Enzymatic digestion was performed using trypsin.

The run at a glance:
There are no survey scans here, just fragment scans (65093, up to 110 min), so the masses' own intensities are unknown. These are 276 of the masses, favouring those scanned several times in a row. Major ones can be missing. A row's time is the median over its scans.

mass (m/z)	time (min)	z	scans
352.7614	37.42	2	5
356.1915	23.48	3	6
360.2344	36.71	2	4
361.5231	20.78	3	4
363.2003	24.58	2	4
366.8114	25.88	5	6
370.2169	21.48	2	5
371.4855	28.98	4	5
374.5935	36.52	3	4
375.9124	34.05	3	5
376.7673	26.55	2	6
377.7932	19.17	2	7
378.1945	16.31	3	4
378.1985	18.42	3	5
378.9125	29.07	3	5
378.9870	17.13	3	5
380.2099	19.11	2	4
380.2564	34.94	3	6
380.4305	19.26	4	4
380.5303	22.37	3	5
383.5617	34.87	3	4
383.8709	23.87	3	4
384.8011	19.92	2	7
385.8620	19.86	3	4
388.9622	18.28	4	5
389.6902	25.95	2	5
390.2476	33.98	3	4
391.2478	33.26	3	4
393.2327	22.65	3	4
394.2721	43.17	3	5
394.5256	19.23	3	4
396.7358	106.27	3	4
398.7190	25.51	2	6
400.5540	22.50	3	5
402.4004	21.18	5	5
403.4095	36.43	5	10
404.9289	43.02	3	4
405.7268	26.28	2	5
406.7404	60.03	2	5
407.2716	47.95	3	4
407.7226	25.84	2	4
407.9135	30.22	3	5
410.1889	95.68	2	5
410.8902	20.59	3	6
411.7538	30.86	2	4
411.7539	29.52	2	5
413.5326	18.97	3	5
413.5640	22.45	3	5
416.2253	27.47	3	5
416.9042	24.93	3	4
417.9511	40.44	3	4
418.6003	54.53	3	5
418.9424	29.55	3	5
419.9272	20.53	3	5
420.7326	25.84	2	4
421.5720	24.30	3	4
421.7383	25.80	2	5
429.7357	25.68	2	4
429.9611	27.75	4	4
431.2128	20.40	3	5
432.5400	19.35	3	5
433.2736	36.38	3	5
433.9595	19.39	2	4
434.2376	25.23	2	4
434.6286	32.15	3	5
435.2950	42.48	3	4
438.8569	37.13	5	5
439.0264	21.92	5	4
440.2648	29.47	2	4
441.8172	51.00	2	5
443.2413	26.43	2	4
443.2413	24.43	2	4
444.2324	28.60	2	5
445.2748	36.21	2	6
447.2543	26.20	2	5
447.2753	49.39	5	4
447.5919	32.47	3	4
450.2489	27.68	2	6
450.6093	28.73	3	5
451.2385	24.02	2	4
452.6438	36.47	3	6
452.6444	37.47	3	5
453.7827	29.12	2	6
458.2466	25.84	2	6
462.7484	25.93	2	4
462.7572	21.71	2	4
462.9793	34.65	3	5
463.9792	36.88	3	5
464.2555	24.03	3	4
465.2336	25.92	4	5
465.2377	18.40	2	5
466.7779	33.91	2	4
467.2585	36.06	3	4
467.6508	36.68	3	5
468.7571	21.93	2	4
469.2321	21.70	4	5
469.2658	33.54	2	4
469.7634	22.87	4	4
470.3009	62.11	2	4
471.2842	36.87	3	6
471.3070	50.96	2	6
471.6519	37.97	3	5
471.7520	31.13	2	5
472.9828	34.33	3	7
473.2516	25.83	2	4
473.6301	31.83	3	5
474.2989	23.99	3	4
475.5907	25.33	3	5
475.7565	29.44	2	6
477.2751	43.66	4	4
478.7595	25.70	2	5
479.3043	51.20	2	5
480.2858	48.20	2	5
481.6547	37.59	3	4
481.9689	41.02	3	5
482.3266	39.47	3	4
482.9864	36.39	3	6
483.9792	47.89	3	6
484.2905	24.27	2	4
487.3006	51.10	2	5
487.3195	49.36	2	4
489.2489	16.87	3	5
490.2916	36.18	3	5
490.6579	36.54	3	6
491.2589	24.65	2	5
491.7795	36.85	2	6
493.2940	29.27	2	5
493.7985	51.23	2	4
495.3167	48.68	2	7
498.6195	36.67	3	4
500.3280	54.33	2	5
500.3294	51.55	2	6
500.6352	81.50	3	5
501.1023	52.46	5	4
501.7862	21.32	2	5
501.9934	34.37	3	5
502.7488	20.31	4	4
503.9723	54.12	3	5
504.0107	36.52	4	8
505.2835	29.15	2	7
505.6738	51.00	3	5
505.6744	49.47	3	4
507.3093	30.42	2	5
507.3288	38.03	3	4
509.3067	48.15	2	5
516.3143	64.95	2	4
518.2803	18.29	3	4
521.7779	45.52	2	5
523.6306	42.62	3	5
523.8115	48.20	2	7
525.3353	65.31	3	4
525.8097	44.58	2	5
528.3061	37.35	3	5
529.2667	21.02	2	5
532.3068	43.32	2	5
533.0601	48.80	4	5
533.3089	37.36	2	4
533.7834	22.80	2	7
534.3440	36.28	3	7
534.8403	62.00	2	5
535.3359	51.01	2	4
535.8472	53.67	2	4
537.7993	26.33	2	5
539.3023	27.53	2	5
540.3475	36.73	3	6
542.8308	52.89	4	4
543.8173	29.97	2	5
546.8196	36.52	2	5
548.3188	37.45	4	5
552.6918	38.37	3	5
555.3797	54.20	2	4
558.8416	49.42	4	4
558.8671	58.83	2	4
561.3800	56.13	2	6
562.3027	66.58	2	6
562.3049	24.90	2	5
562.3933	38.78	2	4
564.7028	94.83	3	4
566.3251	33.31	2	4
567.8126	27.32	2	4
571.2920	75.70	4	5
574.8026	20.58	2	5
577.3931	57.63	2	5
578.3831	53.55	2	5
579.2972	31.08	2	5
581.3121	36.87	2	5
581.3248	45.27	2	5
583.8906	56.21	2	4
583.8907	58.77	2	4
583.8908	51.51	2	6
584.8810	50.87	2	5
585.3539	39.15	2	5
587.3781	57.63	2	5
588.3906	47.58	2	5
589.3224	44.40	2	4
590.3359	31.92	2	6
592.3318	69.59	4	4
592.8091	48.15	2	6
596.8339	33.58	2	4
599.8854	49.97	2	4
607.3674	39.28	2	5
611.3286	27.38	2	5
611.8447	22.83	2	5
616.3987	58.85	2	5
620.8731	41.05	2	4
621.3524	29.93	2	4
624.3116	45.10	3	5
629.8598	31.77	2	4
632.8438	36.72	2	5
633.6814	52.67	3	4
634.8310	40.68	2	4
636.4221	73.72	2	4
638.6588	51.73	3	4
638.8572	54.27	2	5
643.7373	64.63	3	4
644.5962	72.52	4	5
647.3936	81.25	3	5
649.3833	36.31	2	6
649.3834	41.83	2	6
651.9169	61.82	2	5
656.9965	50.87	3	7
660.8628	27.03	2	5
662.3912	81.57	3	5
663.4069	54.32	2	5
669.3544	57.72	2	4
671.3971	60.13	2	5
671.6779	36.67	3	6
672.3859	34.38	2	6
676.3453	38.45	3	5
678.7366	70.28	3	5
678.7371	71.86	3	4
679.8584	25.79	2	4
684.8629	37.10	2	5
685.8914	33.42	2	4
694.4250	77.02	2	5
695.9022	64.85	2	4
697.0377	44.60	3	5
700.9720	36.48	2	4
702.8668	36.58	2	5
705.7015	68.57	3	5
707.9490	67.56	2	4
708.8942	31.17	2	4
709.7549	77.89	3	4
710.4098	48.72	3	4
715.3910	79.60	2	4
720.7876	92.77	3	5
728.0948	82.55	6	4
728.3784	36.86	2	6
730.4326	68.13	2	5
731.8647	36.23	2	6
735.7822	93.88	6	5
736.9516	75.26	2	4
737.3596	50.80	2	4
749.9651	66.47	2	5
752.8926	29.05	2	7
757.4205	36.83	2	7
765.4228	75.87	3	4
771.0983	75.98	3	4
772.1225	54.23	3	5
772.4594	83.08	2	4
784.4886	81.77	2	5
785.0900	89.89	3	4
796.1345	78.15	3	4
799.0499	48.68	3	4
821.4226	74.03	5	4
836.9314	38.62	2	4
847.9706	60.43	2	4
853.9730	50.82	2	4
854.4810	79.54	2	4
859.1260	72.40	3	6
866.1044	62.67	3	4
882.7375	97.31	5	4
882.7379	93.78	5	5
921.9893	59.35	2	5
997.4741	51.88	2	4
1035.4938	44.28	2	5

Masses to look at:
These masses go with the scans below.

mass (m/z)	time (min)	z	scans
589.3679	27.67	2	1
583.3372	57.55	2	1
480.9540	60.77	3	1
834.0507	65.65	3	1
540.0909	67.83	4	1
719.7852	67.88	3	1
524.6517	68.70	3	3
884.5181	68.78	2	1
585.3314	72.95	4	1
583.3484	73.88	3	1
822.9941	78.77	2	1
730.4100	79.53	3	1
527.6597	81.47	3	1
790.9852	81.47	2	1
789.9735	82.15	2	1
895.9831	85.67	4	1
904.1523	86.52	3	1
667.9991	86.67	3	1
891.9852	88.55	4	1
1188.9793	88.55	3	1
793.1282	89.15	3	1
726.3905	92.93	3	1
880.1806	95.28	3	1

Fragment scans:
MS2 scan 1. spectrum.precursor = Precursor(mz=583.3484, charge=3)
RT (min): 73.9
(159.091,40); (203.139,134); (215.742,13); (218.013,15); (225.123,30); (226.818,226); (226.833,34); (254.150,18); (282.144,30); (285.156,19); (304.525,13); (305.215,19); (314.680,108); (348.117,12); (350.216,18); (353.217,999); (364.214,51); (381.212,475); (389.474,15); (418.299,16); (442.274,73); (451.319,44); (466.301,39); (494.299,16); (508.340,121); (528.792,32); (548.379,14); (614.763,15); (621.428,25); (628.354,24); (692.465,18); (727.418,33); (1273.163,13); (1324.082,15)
Proposed peptide: (tmtpro)-HWVITDALGK(tmtpro), 99%
Ions assigned: 159.09 [imm W]; 305.22 [whole tag]; 314.68 [b2^2]; 364.21 [b3^2]; 442.27 [b1]; 451.32 [y1]; 508.34 [y2]; 528.79 [b6^2]; 621.43 [y3]; 628.35 [b2]; 692.47 [y4]; 727.42 [b3]

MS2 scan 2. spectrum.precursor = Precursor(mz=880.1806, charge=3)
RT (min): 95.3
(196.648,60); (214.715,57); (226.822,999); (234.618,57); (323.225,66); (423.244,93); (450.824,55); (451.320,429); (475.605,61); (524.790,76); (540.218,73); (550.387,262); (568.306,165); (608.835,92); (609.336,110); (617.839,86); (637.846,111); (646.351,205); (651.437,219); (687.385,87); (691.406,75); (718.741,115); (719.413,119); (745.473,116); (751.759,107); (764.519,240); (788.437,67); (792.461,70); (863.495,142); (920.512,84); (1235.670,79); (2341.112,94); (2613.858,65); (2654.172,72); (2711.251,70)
Proposed peptide: (tmtpro)-TVWTAGQSVGLVEEILTVK(tmtpro), 90%
Ions assigned: 451.32 [y1]; 550.39 [y2]; 651.44 [y3]; 691.41 [b3]; 764.52 [y4]; 792.46 [b4]; 863.50 [b5]; 920.51 [b6]

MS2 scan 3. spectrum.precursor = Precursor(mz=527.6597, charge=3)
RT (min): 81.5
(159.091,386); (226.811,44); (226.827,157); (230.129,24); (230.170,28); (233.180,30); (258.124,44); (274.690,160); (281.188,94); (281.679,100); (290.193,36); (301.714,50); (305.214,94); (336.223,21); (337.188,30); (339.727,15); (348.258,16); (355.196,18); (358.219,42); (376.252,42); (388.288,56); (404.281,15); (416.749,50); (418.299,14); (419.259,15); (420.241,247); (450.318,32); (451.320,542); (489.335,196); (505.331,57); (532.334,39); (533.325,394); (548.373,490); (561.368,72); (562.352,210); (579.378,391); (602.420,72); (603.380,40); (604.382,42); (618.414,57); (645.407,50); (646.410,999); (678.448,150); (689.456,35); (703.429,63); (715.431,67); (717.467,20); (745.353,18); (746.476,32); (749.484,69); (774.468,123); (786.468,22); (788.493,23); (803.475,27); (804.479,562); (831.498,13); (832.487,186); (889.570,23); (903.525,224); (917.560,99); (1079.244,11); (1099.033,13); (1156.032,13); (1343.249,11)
Proposed peptide: (tmtpro)-DILWAVQK(tmtpro), 99%
Ions assigned: 159.09 [imm W]; 230.13 [int. WA-CO]; 258.12 [int. WA]; 281.68 [y2-NH3^2]; 290.19 [y2^2]; 305.21 [whole tag]; 339.73 [y3^2]; 420.24 [b1]; 451.32 [y1]; 505.33 [a2]; 533.33 [b2]; 561.37 [y2-H2O]; 562.35 [y2-NH3]; 579.38 [y2]; 618.41 [a3]; 646.41 [b3]; 678.45 [y3]; 749.48 [y4]; 832.49 [b4]; 903.53 [b5]

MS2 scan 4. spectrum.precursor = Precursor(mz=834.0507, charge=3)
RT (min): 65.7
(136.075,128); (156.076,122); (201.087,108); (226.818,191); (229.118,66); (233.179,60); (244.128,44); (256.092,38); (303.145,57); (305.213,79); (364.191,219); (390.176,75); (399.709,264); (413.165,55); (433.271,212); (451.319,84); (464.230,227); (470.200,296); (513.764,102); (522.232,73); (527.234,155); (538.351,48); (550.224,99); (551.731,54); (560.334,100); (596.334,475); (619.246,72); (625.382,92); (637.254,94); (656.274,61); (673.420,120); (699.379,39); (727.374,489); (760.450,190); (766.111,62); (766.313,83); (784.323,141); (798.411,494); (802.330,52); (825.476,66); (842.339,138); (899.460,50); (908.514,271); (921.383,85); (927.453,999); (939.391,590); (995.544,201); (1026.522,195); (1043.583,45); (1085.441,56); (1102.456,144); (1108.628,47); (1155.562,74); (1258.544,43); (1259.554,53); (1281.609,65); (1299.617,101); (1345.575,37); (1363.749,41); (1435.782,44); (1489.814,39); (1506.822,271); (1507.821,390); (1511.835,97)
Proposed peptide: (tmtpro)-QYMAEVESGVYPGEEHSFH, 99%
Ions assigned: 136.08 [imm Y]; 156.08 [y1]; 201.09 [int. AE]; 229.12 [int. EV]; 244.13 [int. SGV]; 303.15 [y2]; 305.21 [whole tag]; 390.18 [y3]; 413.17 [int. PGEE]; 433.27 [b1]; 470.20 [y8^2]; 527.23 [y4]; 550.22 [int. PGEEH]; 551.73 [y9^2]; 596.33 [b2]; 637.25 [int. PGEEHS]; 656.27 [y5]; 699.38 [a3]; 727.37 [b3]; 798.41 [b4]; 842.34 [y7]; 899.46 [a5]; 921.38 [y8-H2O]; 927.45 [b5]; 939.39 [y8]; 1026.52 [b6]; 1102.46 [y9]; 1155.56 [b7]; 1258.54 [y11]; 1259.55 [y11+i]; 1281.61 [b9-H2O]; 1299.62 [b9]; 1345.58 [y12]

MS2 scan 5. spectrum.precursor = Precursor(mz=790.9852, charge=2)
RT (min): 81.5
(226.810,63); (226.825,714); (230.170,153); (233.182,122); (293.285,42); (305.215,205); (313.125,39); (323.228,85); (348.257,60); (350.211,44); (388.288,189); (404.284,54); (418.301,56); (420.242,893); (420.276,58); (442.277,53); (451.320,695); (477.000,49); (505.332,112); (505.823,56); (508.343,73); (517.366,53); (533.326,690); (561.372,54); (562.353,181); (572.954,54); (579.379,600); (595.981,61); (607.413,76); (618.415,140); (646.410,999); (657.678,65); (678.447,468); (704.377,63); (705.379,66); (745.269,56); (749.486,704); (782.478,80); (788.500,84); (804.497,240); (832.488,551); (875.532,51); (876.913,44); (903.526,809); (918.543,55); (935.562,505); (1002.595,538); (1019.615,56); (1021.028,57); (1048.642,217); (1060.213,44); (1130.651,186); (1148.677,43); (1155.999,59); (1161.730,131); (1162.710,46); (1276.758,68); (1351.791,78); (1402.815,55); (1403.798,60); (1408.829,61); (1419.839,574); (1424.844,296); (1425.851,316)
The same neutral mass as scan 3, at another charge and at about the same time. The peaks in common include scan 3's b2, b3, b4, b5, y1, y2, y3 and y4.
Proposed peptide: (tmtpro)-DILWAVQK(tmtpro), 99%
Ions assigned: 305.22 [whole tag]; 420.24 [b1]; 451.32 [y1]; 505.33 [a2]; 533.33 [b2]; 561.37 [y2-H2O]; 562.35 [y2-NH3]; 579.38 [y2]; 618.42 [a3]; 646.41 [b3]; 678.45 [y3]; 749.49 [y4]; 782.48 [parent-NH3^2]; 804.50 [a4]; 832.49 [b4]; 875.53 [a5]; 903.53 [b5]; 918.54 [y5-NH3]; 935.56 [y5]; 1002.60 [b6]; 1048.64 [y6]; 1130.65 [b7]; 1161.73 [y7]

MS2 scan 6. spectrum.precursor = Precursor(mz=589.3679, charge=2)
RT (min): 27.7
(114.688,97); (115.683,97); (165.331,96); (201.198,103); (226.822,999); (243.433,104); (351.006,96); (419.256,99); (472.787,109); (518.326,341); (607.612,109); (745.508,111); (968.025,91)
Proposed peptide: none found

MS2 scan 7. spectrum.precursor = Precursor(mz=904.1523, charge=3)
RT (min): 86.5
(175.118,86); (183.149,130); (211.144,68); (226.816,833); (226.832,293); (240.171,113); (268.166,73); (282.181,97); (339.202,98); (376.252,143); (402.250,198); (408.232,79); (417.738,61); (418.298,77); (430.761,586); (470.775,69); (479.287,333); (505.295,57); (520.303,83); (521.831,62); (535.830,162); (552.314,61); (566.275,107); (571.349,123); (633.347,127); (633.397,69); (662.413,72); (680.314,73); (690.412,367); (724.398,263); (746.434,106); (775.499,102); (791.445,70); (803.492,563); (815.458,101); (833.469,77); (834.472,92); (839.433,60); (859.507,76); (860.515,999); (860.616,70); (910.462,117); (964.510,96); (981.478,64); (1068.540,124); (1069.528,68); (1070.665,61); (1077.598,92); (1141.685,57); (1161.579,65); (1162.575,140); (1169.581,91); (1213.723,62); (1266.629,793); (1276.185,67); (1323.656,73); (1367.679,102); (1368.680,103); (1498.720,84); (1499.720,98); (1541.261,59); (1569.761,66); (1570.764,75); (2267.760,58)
Proposed peptide: (tmtpro)-TNLGLGPLAAMTPTGTADATTYLR, 99%
Ions assigned: 175.12 [y1]; 183.15 [int. PL-CO]; 211.14 [int. PL]; 268.17 [int. LGP]; 282.18 [int. PLA]; 339.20 [int. GPLA]; 520.30 [b2]; 552.31 [y4]; 633.40 [b3]; 662.41 [a4]; 690.41 [b4]; 724.40 [y6]; 775.50 [a5]; 803.49 [b5]; 839.43 [y7]; 860.52 [b6]; 910.46 [y8]; 1068.54 [y10]; 1070.67 [b8]; 1141.69 [b9]; 1169.58 [y11]; 1266.63 [y12]; 1367.68 [y13]; 1368.68 [y13+i]; 1498.72 [y14]; 1499.72 [y14+i]; 1569.76 [y15]; 1570.76 [y15+i]

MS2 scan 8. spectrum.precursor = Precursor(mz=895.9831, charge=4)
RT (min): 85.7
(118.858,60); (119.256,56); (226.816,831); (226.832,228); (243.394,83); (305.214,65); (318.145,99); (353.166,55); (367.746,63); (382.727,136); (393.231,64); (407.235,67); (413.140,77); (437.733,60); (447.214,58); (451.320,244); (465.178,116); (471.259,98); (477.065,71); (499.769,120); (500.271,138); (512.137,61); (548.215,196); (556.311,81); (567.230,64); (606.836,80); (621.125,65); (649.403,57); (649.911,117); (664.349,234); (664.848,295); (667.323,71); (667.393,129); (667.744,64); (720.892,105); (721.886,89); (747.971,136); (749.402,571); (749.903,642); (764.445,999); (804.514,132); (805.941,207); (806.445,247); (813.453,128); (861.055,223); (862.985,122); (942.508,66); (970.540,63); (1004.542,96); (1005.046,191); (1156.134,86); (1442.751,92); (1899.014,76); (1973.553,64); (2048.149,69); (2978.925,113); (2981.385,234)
Proposed peptide: (tmtpro)-GHSNIQGLTDLGLLSQSLPGYM(ox)TLPSEK(tmtpro), 90%
Ions assigned: 305.21 [whole tag]; 318.15 [int. PGY]; 382.73 [y4^2]; 451.32 [y1]; 465.18 [int. PGYM(ox)]; 471.26 [b6^2]; 499.77 [b7^2]; 500.27 [b7^2+i]; 556.31 [b8^2]; 606.84 [b9^2]; 664.35 [b10^2]; 664.85 [b10^2+i]; 667.39 [y3]; 720.89 [b11^2]; 749.40 [b12^2]; 749.90 [b12^2+i]; 764.45 [y4]; 805.94 [b13^2]; 806.45 [b13^2+i]; 813.45 [b5]; 1004.54 [b17-H2O^2]; 1005.05 [b17-H2O^2+i]; 1442.75 [y10]

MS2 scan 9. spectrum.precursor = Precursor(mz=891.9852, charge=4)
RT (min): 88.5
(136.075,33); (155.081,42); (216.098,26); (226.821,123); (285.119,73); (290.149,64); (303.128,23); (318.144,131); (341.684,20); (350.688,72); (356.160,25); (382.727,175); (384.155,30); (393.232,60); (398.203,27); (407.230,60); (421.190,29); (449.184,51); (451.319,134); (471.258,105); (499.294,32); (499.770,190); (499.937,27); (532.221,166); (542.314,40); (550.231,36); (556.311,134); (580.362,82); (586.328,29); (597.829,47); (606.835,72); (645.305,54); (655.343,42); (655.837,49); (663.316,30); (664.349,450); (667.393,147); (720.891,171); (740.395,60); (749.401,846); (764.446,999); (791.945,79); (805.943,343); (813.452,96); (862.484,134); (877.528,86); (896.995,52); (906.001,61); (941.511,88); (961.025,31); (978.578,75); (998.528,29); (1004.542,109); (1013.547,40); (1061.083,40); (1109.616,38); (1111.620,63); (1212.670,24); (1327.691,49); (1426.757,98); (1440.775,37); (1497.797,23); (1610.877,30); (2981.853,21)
Relative to scan 8, this peptide measures about 15.99 Da lighter. The peaks in common include that scan's b10^2, b11^2, b12^2, b13^2, y1, y3, y4 and y4^2. Shifted by that mass: that scan's y10 to 1426.76.
Proposed peptide: (tmtpro)-GHSNIQGLTDLGLLSQSLPGYMTLPSEK(tmtpro), 99%
Ions assigned: 136.08 [imm Y]; 155.08 [int. PG]; 216.10 [int. SQ]; 285.12 [int. SQS-H2O]; 303.13 [int. SQS]; 318.14 [int. PGY]; 341.68 [b4-H2O^2]; 350.69 [b4^2]; 382.73 [y4^2]; 407.23 [b5^2]; 449.18 [int. PGYM]; 451.32 [y1]; 471.26 [b6^2]; 499.29 [b2]; 499.77 [b7^2]; 550.23 [int. PGYMT]; 556.31 [b8^2]; 580.36 [y2]; 586.33 [b3]; 597.83 [b9-H2O^2]; 606.84 [b9^2]; 655.34 [b10-H2O^2]; 655.84 [b10-NH3^2]; 663.32 [int. PGYMTL]; 664.35 [b10^2]; 667.39 [y3]; 720.89 [b11^2]; 740.40 [b12-H2O^2]; 749.40 [b12^2]; 764.45 [y4]; 805.94 [b13^2]; 813.45 [b5]; 862.48 [b14^2]; 877.53 [y5]; 897.00 [b15-H2O^2]; 906.00 [b15^2]; 941.51 [b6]; 961.03 [b16-H2O^2]; 978.58 [y6]; 998.53 [b7]; 1004.54 [b17-H2O^2]; 1013.55 [b17^2]; 1061.08 [b18-H2O^2]; 1109.62 [y7]; 1111.62 [b8]; 1212.67 [b9]; 1327.69 [b10]; 1426.76 [y10]; 1440.78 [b11]; 1497.80 [b12]; 1610.88 [b13]

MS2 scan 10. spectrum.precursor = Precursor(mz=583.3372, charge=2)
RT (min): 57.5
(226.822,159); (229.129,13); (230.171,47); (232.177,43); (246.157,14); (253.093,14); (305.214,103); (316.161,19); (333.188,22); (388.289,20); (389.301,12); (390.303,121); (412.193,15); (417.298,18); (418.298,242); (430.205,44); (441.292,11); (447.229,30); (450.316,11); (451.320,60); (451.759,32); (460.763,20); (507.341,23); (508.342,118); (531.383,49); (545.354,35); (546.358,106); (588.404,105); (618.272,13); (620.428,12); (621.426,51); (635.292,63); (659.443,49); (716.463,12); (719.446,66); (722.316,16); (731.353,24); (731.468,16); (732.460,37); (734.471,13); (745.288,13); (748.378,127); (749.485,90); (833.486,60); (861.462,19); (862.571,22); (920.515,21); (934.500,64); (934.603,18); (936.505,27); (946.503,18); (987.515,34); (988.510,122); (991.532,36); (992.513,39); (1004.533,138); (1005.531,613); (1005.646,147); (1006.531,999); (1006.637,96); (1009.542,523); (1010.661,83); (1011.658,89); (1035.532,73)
Proposed peptide: (tmtpro)-ILGMNSAR, 99%
Ions assigned: 229.13 [y2-NH3]; 246.16 [y2]; 305.21 [whole tag]; 316.16 [y3-NH3]; 333.19 [y3]; 390.30 [a1]; 418.30 [b1]; 430.21 [y4-NH3]; 447.23 [y4]; 531.38 [b2]; 588.40 [b3]; 618.27 [y6-NH3]; 635.29 [y6]; 719.45 [b4]; 731.35 [y7-NH3]; 748.38 [y7]; 833.49 [b5]; 920.52 [b6]

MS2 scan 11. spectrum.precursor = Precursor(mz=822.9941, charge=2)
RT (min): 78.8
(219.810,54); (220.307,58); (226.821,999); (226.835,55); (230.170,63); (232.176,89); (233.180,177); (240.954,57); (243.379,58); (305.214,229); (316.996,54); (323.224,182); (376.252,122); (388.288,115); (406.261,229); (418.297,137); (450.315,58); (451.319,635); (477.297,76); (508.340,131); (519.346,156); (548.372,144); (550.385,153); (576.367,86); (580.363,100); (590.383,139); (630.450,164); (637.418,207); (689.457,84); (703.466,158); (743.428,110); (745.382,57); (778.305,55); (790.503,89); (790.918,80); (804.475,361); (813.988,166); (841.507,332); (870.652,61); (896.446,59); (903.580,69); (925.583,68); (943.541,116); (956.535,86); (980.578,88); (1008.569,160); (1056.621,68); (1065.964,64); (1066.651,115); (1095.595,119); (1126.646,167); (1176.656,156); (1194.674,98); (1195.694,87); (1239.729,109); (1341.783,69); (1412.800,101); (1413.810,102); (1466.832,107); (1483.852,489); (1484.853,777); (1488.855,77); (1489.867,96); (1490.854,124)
Proposed peptide: (tmtpro)-TLGLDGFSVK(tmtpro), 99%
Ions assigned: 305.21 [whole tag]; 406.26 [b1]; 451.32 [y1]; 519.35 [b2]; 548.37 [a3]; 550.39 [y2]; 576.37 [b3]; 637.42 [y3]; 689.46 [b4]; 804.48 [b5]; 813.99 [parent-H2O^2]; 841.51 [y5]; 956.54 [y6]; 1008.57 [b7]; 1095.60 [b8]; 1126.65 [y8]; 1176.66 [b9-H2O]; 1194.67 [b9]; 1239.73 [y9]

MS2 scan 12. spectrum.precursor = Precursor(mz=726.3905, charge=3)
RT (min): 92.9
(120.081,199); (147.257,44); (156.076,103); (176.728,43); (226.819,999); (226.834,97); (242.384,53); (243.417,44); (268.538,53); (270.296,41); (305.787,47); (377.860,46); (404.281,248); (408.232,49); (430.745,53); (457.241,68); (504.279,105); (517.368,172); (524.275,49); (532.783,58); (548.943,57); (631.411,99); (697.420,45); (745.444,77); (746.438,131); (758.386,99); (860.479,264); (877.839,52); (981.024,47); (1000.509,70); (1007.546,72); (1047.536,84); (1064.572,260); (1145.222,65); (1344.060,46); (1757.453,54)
Proposed peptide: (tmtpro)-VINDNFGIIEGLMTTVH, 99%
Ions assigned: 120.08 [imm F]; 156.08 [y1]; 404.28 [b1]; 457.24 [y4]; 517.37 [b2]; 631.41 [b3]; 746.44 [b4]; 758.39 [y7]; 860.48 [b5]; 1000.51 [y9]; 1007.55 [b6]; 1047.54 [b7-NH3]; 1064.57 [b7]

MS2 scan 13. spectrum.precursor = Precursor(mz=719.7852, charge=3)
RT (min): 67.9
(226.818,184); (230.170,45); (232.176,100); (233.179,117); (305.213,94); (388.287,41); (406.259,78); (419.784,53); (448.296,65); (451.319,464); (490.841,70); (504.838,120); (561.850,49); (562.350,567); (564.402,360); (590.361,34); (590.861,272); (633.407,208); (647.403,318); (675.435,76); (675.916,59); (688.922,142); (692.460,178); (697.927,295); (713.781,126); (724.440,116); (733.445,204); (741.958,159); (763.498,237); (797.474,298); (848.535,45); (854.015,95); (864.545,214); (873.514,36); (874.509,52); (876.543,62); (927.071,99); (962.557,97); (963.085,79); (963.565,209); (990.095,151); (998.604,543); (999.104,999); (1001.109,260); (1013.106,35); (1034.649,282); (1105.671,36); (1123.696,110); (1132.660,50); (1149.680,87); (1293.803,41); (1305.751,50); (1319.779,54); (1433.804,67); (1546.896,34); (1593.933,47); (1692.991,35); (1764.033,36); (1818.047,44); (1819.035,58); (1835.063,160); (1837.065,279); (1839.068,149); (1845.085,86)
Proposed peptide: (tmtpro)-TK(tmtpro)GIDGLTAQLK(tmtpro), 99%
Ions assigned: 305.21 [whole tag]; 406.26 [b1]; 419.78 [b2^2]; 448.30 [b3^2]; 451.32 [y1]; 504.84 [b4^2]; 562.35 [b5^2]; 564.40 [y2]; 590.86 [b6^2]; 647.40 [b7^2]; 675.44 [y3-NH3]; 688.92 [b8-H2O^2]; 692.46 [y3]; 697.93 [b8^2]; 713.78 [parent-H2O^3]; 724.44 [b9-H2O^2]; 733.45 [b9^2]; 763.50 [y4]; 797.47 [b10^2]; 854.02 [b11^2]; 864.55 [y5]; 876.54 [y11^2]; 1034.65 [y7]; 1123.70 [b5]; 1132.66 [y8-NH3]; 1149.68 [y8]; 1293.80 [b7]; 1319.78 [y10]; 1593.93 [b10]

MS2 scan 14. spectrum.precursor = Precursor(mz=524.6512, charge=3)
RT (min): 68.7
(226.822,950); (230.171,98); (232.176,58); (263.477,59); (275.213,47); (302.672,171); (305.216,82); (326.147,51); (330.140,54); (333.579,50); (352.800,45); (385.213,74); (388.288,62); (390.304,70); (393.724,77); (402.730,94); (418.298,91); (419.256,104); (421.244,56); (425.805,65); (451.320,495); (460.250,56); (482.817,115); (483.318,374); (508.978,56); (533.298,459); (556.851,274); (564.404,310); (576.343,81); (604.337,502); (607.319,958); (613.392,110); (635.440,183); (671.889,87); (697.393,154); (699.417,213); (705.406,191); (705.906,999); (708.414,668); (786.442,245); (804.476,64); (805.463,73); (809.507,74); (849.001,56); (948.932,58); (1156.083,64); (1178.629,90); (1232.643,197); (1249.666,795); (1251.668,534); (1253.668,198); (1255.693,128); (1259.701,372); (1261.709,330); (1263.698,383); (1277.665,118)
Proposed peptide: (tmtpro)-IK(tmtpro)DFLGDR, 99%
Ions assigned: 305.22 [whole tag]; 330.14 [y3-NH3]; 390.30 [a1]; 418.30 [b1]; 425.81 [b2^2]; 460.25 [y4]; 483.32 [b3^2]; 556.85 [b4^2]; 607.32 [y5]; 613.39 [b5^2]; 699.42 [b7^2]

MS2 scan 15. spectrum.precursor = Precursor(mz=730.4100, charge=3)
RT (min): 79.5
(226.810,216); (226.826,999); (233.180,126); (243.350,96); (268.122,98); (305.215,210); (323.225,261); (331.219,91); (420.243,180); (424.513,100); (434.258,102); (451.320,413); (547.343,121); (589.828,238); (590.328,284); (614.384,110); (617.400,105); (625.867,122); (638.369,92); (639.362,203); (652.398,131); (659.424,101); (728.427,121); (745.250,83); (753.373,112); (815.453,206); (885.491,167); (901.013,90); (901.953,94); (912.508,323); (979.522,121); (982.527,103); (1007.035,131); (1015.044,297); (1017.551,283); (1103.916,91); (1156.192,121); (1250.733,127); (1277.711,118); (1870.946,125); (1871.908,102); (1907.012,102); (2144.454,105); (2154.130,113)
Proposed peptide: (tmtpro)-DFRDLLNVPSNYK(tmtpro), 99%
Ions assigned: 305.22 [whole tag]; 420.24 [b1]; 451.32 [y1]; 589.83 [b7^2]; 590.33 [b7^2+i]; 614.38 [y2]; 639.36 [b8^2]; 728.43 [y3]; 815.45 [y4]; 885.49 [y12^2]; 912.51 [y5]; 1277.71 [b8]

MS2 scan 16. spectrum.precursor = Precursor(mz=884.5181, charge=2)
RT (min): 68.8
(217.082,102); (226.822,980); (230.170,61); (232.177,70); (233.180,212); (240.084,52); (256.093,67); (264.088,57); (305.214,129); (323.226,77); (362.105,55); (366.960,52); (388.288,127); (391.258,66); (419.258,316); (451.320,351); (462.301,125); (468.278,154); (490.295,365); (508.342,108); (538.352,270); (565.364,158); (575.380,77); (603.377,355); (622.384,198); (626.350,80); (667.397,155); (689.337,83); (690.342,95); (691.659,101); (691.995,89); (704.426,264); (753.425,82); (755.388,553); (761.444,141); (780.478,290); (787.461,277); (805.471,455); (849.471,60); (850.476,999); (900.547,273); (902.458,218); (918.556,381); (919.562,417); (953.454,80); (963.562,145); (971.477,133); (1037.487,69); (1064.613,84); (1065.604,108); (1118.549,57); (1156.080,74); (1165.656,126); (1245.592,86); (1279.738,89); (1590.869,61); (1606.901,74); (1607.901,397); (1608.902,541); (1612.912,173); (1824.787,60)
Proposed peptide: (tmtpro)-NALTTLPMGGGK(tmtpro), 99%
Ions assigned: 305.21 [whole tag]; 391.26 [a1]; 419.26 [b1]; 451.32 [y1]; 462.30 [a2]; 490.30 [b2]; 508.34 [y2]; 565.36 [y3]; 575.38 [a3]; 603.38 [b3]; 622.38 [y4]; 704.43 [b4]; 753.43 [y5]; 787.46 [b5-H2O]; 805.47 [b5]; 850.48 [y6]; 900.55 [b6-H2O]; 918.56 [b6]; 919.56 [b6+i]; 963.56 [y7]; 1064.61 [y8]; 1165.66 [y9]

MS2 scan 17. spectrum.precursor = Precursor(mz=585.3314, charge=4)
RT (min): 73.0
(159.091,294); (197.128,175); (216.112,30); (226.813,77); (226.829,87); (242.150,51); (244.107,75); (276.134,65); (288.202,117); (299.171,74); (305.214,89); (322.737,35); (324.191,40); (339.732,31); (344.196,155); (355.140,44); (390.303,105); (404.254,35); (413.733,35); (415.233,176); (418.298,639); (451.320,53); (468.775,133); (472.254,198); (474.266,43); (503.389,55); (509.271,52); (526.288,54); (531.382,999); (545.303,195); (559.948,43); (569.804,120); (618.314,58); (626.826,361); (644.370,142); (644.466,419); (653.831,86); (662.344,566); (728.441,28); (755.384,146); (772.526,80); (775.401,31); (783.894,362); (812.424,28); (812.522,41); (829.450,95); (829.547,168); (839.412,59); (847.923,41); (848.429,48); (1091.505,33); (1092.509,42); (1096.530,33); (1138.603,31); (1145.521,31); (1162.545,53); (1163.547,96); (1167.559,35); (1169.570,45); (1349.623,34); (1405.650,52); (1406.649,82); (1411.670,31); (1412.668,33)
Proposed peptide: (tmtpro)-IILQGWANSDEEAK(tmtpro)R, 99%
Ions assigned: 159.09 [imm W]; 216.11 [int. GW-CO]; 242.15 [int. LQ]; 244.11 [int. GW]; 299.17 [int. LQG]; 305.21 [whole tag]; 339.73 [y3^2]; 390.30 [a1]; 404.25 [y4^2]; 418.30 [b1]; 468.78 [y5^2]; 503.39 [a2]; 526.29 [y6^2]; 531.38 [b2]; 569.80 [y7^2]; 618.31 [y8-NH3^2]; 626.83 [y8^2]; 644.47 [b3]; 653.83 [y9-NH3^2]; 662.34 [y9^2]; 755.38 [y10^2]; 772.53 [b4]; 783.89 [y11^2]; 812.52 [b5-NH3]; 829.55 [b5]; 839.41 [y12-NH3^2]; 847.92 [y12^2]; 848.43 [y12^2+i]; 1138.60 [y7]

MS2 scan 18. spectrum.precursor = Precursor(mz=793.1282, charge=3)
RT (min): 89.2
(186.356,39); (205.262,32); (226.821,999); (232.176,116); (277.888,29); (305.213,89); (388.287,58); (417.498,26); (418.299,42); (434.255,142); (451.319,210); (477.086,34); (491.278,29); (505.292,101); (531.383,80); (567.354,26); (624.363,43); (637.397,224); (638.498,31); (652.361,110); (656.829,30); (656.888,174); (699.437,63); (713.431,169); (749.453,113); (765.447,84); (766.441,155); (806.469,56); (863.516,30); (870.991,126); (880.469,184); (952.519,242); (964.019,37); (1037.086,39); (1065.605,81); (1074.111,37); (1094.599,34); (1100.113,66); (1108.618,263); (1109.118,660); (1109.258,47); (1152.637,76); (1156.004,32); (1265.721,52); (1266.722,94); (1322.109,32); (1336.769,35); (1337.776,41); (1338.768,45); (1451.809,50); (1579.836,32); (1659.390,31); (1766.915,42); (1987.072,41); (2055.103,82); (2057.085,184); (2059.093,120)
Proposed peptide: (tmtpro)-EAFIDK(tmtpro)IWEWK(tmtpro), 99%
Ions assigned: 305.21 [whole tag]; 434.26 [b1]; 451.32 [y1]; 505.29 [b2]; 624.36 [a3]; 637.40 [y2]; 652.36 [b3]; 656.89 [b6^2]; 713.43 [b7^2]; 749.45 [y6^2]; 765.45 [b4]; 766.44 [y3]; 806.47 [b8^2]; 863.52 [y8^2]; 870.99 [b9^2]; 880.47 [b5]; 952.52 [y4]; 1065.61 [y5]

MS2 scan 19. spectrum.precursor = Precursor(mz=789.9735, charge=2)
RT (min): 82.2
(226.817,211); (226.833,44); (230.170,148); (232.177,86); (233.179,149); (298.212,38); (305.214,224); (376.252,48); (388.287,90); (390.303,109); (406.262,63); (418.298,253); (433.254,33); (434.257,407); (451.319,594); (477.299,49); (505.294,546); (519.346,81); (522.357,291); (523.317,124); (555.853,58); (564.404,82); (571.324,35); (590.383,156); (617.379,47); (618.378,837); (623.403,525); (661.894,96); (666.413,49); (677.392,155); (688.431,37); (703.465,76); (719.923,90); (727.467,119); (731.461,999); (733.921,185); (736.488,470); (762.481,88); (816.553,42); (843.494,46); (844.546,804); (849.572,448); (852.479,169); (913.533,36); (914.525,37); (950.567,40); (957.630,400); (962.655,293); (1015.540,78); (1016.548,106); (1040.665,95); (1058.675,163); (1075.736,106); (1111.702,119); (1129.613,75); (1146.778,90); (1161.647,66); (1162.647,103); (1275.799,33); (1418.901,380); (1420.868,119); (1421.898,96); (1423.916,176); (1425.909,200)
Proposed peptide: (tmtpro)-ITFADYIK(tmtpro), 90%
Ions assigned: 305.21 [whole tag]; 390.30 [a1]; 418.30 [b1]; 451.32 [y1]; 519.35 [b2]; 564.40 [y2]; 666.41 [b3]; 727.47 [y3]; 852.48 [b5]; 913.53 [y5]; 1015.54 [b6]; 1161.65 [y7]
Probable co-eluting peptide: (tmtpro)-EAIIILTAK(tmtpro) (2+), giving 505.29 [b2]; 522.36 [y2]; 618.38 [b3]; 623.40 [y3]; 731.46 [b4]; 736.49 [y4]; 844.55 [b5]; 849.57 [y5]; 957.63 [b6]; 962.66 [y6]; 1058.68 [b7]; 1075.74 [y7]; 1146.78 [y8]

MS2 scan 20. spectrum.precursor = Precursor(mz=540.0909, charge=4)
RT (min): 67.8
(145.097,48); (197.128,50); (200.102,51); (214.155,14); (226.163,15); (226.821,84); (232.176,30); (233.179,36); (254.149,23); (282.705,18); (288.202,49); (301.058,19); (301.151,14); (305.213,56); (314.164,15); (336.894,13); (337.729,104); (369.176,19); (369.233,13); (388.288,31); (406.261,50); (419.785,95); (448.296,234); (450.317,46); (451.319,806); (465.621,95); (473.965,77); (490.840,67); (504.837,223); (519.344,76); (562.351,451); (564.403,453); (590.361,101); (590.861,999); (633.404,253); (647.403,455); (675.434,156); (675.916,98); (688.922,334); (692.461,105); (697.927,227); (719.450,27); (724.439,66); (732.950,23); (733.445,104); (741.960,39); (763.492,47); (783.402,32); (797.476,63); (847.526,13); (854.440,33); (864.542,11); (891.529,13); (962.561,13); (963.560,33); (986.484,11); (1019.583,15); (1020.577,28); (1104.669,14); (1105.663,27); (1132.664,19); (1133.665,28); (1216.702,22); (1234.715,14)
The same neutral mass as scan 13, at another charge and at about the same time. The peaks in common include scan 13's b8^2, b9^2, b10^2, y1, y2, y3, y4 and y5.
Proposed peptide: (tmtpro)-TK(tmtpro)GIDGLTAQLK(tmtpro), 99%
Ions assigned: 200.10 [int. AQ]; 226.16 [y1^2]; 282.71 [y2^2]; 301.15 [int. TAQ]; 305.21 [whole tag]; 406.26 [b1]; 419.79 [b2^2]; 448.30 [b3^2]; 451.32 [y1]; 504.84 [b4^2]; 562.35 [b5^2]; 564.40 [y2]; 590.86 [b6^2]; 647.40 [b7^2]; 675.43 [y3-NH3]; 688.92 [b8-H2O^2]; 692.46 [y3]; 697.93 [b8^2]; 724.44 [b9-H2O^2]; 733.45 [b9^2]; 763.49 [y4]; 797.48 [b10^2]; 847.53 [y5-NH3]; 864.54 [y5]

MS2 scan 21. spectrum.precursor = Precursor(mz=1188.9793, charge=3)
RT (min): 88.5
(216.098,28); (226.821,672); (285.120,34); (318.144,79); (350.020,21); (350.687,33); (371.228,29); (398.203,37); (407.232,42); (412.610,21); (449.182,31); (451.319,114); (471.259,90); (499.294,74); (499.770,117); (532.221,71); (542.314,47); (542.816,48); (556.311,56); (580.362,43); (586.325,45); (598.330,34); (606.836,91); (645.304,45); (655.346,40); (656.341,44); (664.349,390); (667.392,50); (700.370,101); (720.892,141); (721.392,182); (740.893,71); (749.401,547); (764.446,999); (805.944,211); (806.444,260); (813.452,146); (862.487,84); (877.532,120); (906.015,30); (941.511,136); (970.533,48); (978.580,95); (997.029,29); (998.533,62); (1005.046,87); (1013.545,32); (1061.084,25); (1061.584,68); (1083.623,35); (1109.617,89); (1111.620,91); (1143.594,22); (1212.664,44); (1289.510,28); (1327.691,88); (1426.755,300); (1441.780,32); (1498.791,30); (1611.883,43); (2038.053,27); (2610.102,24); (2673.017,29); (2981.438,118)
Same neutral mass as scan 9, in a different charge state and at about the same time. Shared peaks include scan 9's y1, y2, y3, y4, y5, y6, y7 and y10.
Proposed peptide: (tmtpro)-GHSNIQGLTDLGLLSQSLPGYMTLPSEK(tmtpro), 99%
Ions assigned: 216.10 [int. SQ]; 318.14 [int. PGY]; 350.69 [b4^2]; 371.23 [int. GLLS]; 407.23 [b5^2]; 449.18 [int. PGYM]; 451.32 [y1]; 471.26 [b6^2]; 499.29 [b2]; 499.77 [b7^2]; 556.31 [b8^2]; 580.36 [y2]; 586.33 [b3]; 606.84 [b9^2]; 655.35 [b10-H2O^2]; 664.35 [b10^2]; 667.39 [y3]; 700.37 [b4]; 720.89 [b11^2]; 721.39 [b11^2+i]; 740.89 [b12-NH3^2]; 749.40 [b12^2]; 764.45 [y4]; 805.94 [b13^2]; 806.44 [b13^2+i]; 813.45 [b5]; 862.49 [b14^2]; 877.53 [y5]; 941.51 [b6]; 970.53 [a7]; 978.58 [y6]; 998.53 [b7]; 1013.55 [b17^2]; 1061.08 [b18-H2O^2]; 1061.58 [b18-NH3^2]; 1083.62 [a8]; 1109.62 [y7]; 1111.62 [b8]; 1212.66 [b9]; 1327.69 [b10]; 1426.76 [y10]

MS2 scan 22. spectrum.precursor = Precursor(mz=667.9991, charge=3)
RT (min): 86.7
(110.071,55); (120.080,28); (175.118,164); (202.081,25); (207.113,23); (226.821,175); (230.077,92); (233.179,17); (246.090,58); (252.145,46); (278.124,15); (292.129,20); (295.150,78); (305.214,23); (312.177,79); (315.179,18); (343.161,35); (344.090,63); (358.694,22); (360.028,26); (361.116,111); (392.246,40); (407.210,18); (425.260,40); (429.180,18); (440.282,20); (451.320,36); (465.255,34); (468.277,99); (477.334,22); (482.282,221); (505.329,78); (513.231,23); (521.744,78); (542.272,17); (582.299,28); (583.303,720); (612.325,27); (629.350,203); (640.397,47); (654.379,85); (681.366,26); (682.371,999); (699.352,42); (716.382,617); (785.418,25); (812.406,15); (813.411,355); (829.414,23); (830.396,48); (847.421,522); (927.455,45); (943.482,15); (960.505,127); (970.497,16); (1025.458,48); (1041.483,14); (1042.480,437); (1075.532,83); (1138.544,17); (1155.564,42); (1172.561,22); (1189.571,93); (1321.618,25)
Proposed peptide: (tmtpro)-YDVMNDLMSFGIHR, 99%
Ions assigned: 110.07 [imm H]; 120.08 [imm F]; 175.12 [y1]; 202.08 [int. ND-CO]; 230.08 [int. ND]; 246.09 [int. MN]; 292.13 [int. SFG]; 295.15 [y2-NH3]; 305.21 [whole tag]; 312.18 [y2]; 315.18 [y5^2]; 343.16 [int. NDL]; 358.69 [y6^2]; 361.12 [int. MND]; 425.26 [y3]; 440.28 [a1]; 465.26 [y4-NH3]; 468.28 [b1]; 482.28 [y4]; 583.30 [b2]; 612.33 [y5-NH3]; 629.35 [y5]; 654.38 [a3]; 682.37 [b3]; 699.35 [y6-NH3]; 716.38 [y6]; 785.42 [a4]; 813.41 [b4]; 829.41 [y7-H2O]; 830.40 [y7-NH3]; 847.42 [y7]; 927.46 [b5]; 943.48 [y8-NH3]; 960.51 [y8]; 1025.46 [b6-NH3]; 1042.48 [b6]; 1075.53 [y9]; 1138.54 [b7-NH3]; 1155.56 [b7]; 1189.57 [y10]

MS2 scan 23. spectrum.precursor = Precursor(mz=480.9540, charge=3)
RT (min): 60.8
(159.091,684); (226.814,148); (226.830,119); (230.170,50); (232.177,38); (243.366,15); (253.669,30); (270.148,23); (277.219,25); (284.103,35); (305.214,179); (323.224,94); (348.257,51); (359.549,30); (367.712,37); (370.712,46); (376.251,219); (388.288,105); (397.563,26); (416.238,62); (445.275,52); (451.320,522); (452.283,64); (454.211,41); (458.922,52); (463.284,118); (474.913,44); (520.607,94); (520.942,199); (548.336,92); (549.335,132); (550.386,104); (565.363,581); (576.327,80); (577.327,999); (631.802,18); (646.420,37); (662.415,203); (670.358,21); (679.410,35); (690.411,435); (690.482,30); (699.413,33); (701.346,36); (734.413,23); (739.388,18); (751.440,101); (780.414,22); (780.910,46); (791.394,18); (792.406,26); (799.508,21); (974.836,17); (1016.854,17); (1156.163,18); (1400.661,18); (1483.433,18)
Proposed peptide: (tmtpro)-ASNLWNK(tmtpro), 99%
Ions assigned: 159.09 [imm W]; 305.21 [whole tag]; 348.26 [a1]; 367.71 [y3-NH3^2]; 376.25 [b1]; 445.28 [b2-H2O]; 451.32 [y1]; 463.28 [b2]; 548.34 [y2-NH3]; 549.34 [a3]; 565.36 [y2]; 577.33 [b3]; 662.42 [a4]; 690.41 [b4]; 734.41 [y3-NH3]; 751.44 [y3]

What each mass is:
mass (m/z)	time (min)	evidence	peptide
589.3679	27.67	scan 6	unassigned
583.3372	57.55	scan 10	(tmtpro)-ILGMNSAR
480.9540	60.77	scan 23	(tmtpro)-ASNLWNK(tmtpro)
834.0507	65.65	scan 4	(tmtpro)-QYMAEVESGVYPGEEHSFH
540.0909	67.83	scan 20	(tmtpro)-TK(tmtpro)GIDGLTAQLK(tmtpro)
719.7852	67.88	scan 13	(tmtpro)-TK(tmtpro)GIDGLTAQLK(tmtpro)
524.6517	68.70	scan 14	(tmtpro)-IK(tmtpro)DFLGDR
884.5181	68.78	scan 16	(tmtpro)-NALTTLPMGGGK(tmtpro)
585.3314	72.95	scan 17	(tmtpro)-IILQGWANSDEEAK(tmtpro)R
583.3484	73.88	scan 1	(tmtpro)-HWVITDALGK(tmtpro)
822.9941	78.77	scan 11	(tmtpro)-TLGLDGFSVK(tmtpro)
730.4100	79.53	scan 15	(tmtpro)-DFRDLLNVPSNYK(tmtpro)
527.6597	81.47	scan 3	(tmtpro)-DILWAVQK(tmtpro)
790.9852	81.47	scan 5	(tmtpro)-DILWAVQK(tmtpro)
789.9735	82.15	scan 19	(tmtpro)-ITFADYIK(tmtpro)
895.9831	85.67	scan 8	(tmtpro)-GHSNIQGLTDLGLLSQSLPGYM(ox)TLPSEK(tmtpro)
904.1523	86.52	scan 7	(tmtpro)-TNLGLGPLAAMTPTGTADATTYLR
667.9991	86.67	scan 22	(tmtpro)-YDVMNDLMSFGIHR
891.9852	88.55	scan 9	(tmtpro)-GHSNIQGLTDLGLLSQSLPGYMTLPSEK(tmtpro)
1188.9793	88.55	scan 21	(tmtpro)-GHSNIQGLTDLGLLSQSLPGYMTLPSEK(tmtpro)
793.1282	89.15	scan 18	(tmtpro)-EAFIDK(tmtpro)IWEWK(tmtpro)
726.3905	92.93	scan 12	(tmtpro)-VINDNFGIIEGLMTTVH
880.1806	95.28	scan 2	(tmtpro)-TVWTAGQSVGLVEEILTVK(tmtpro)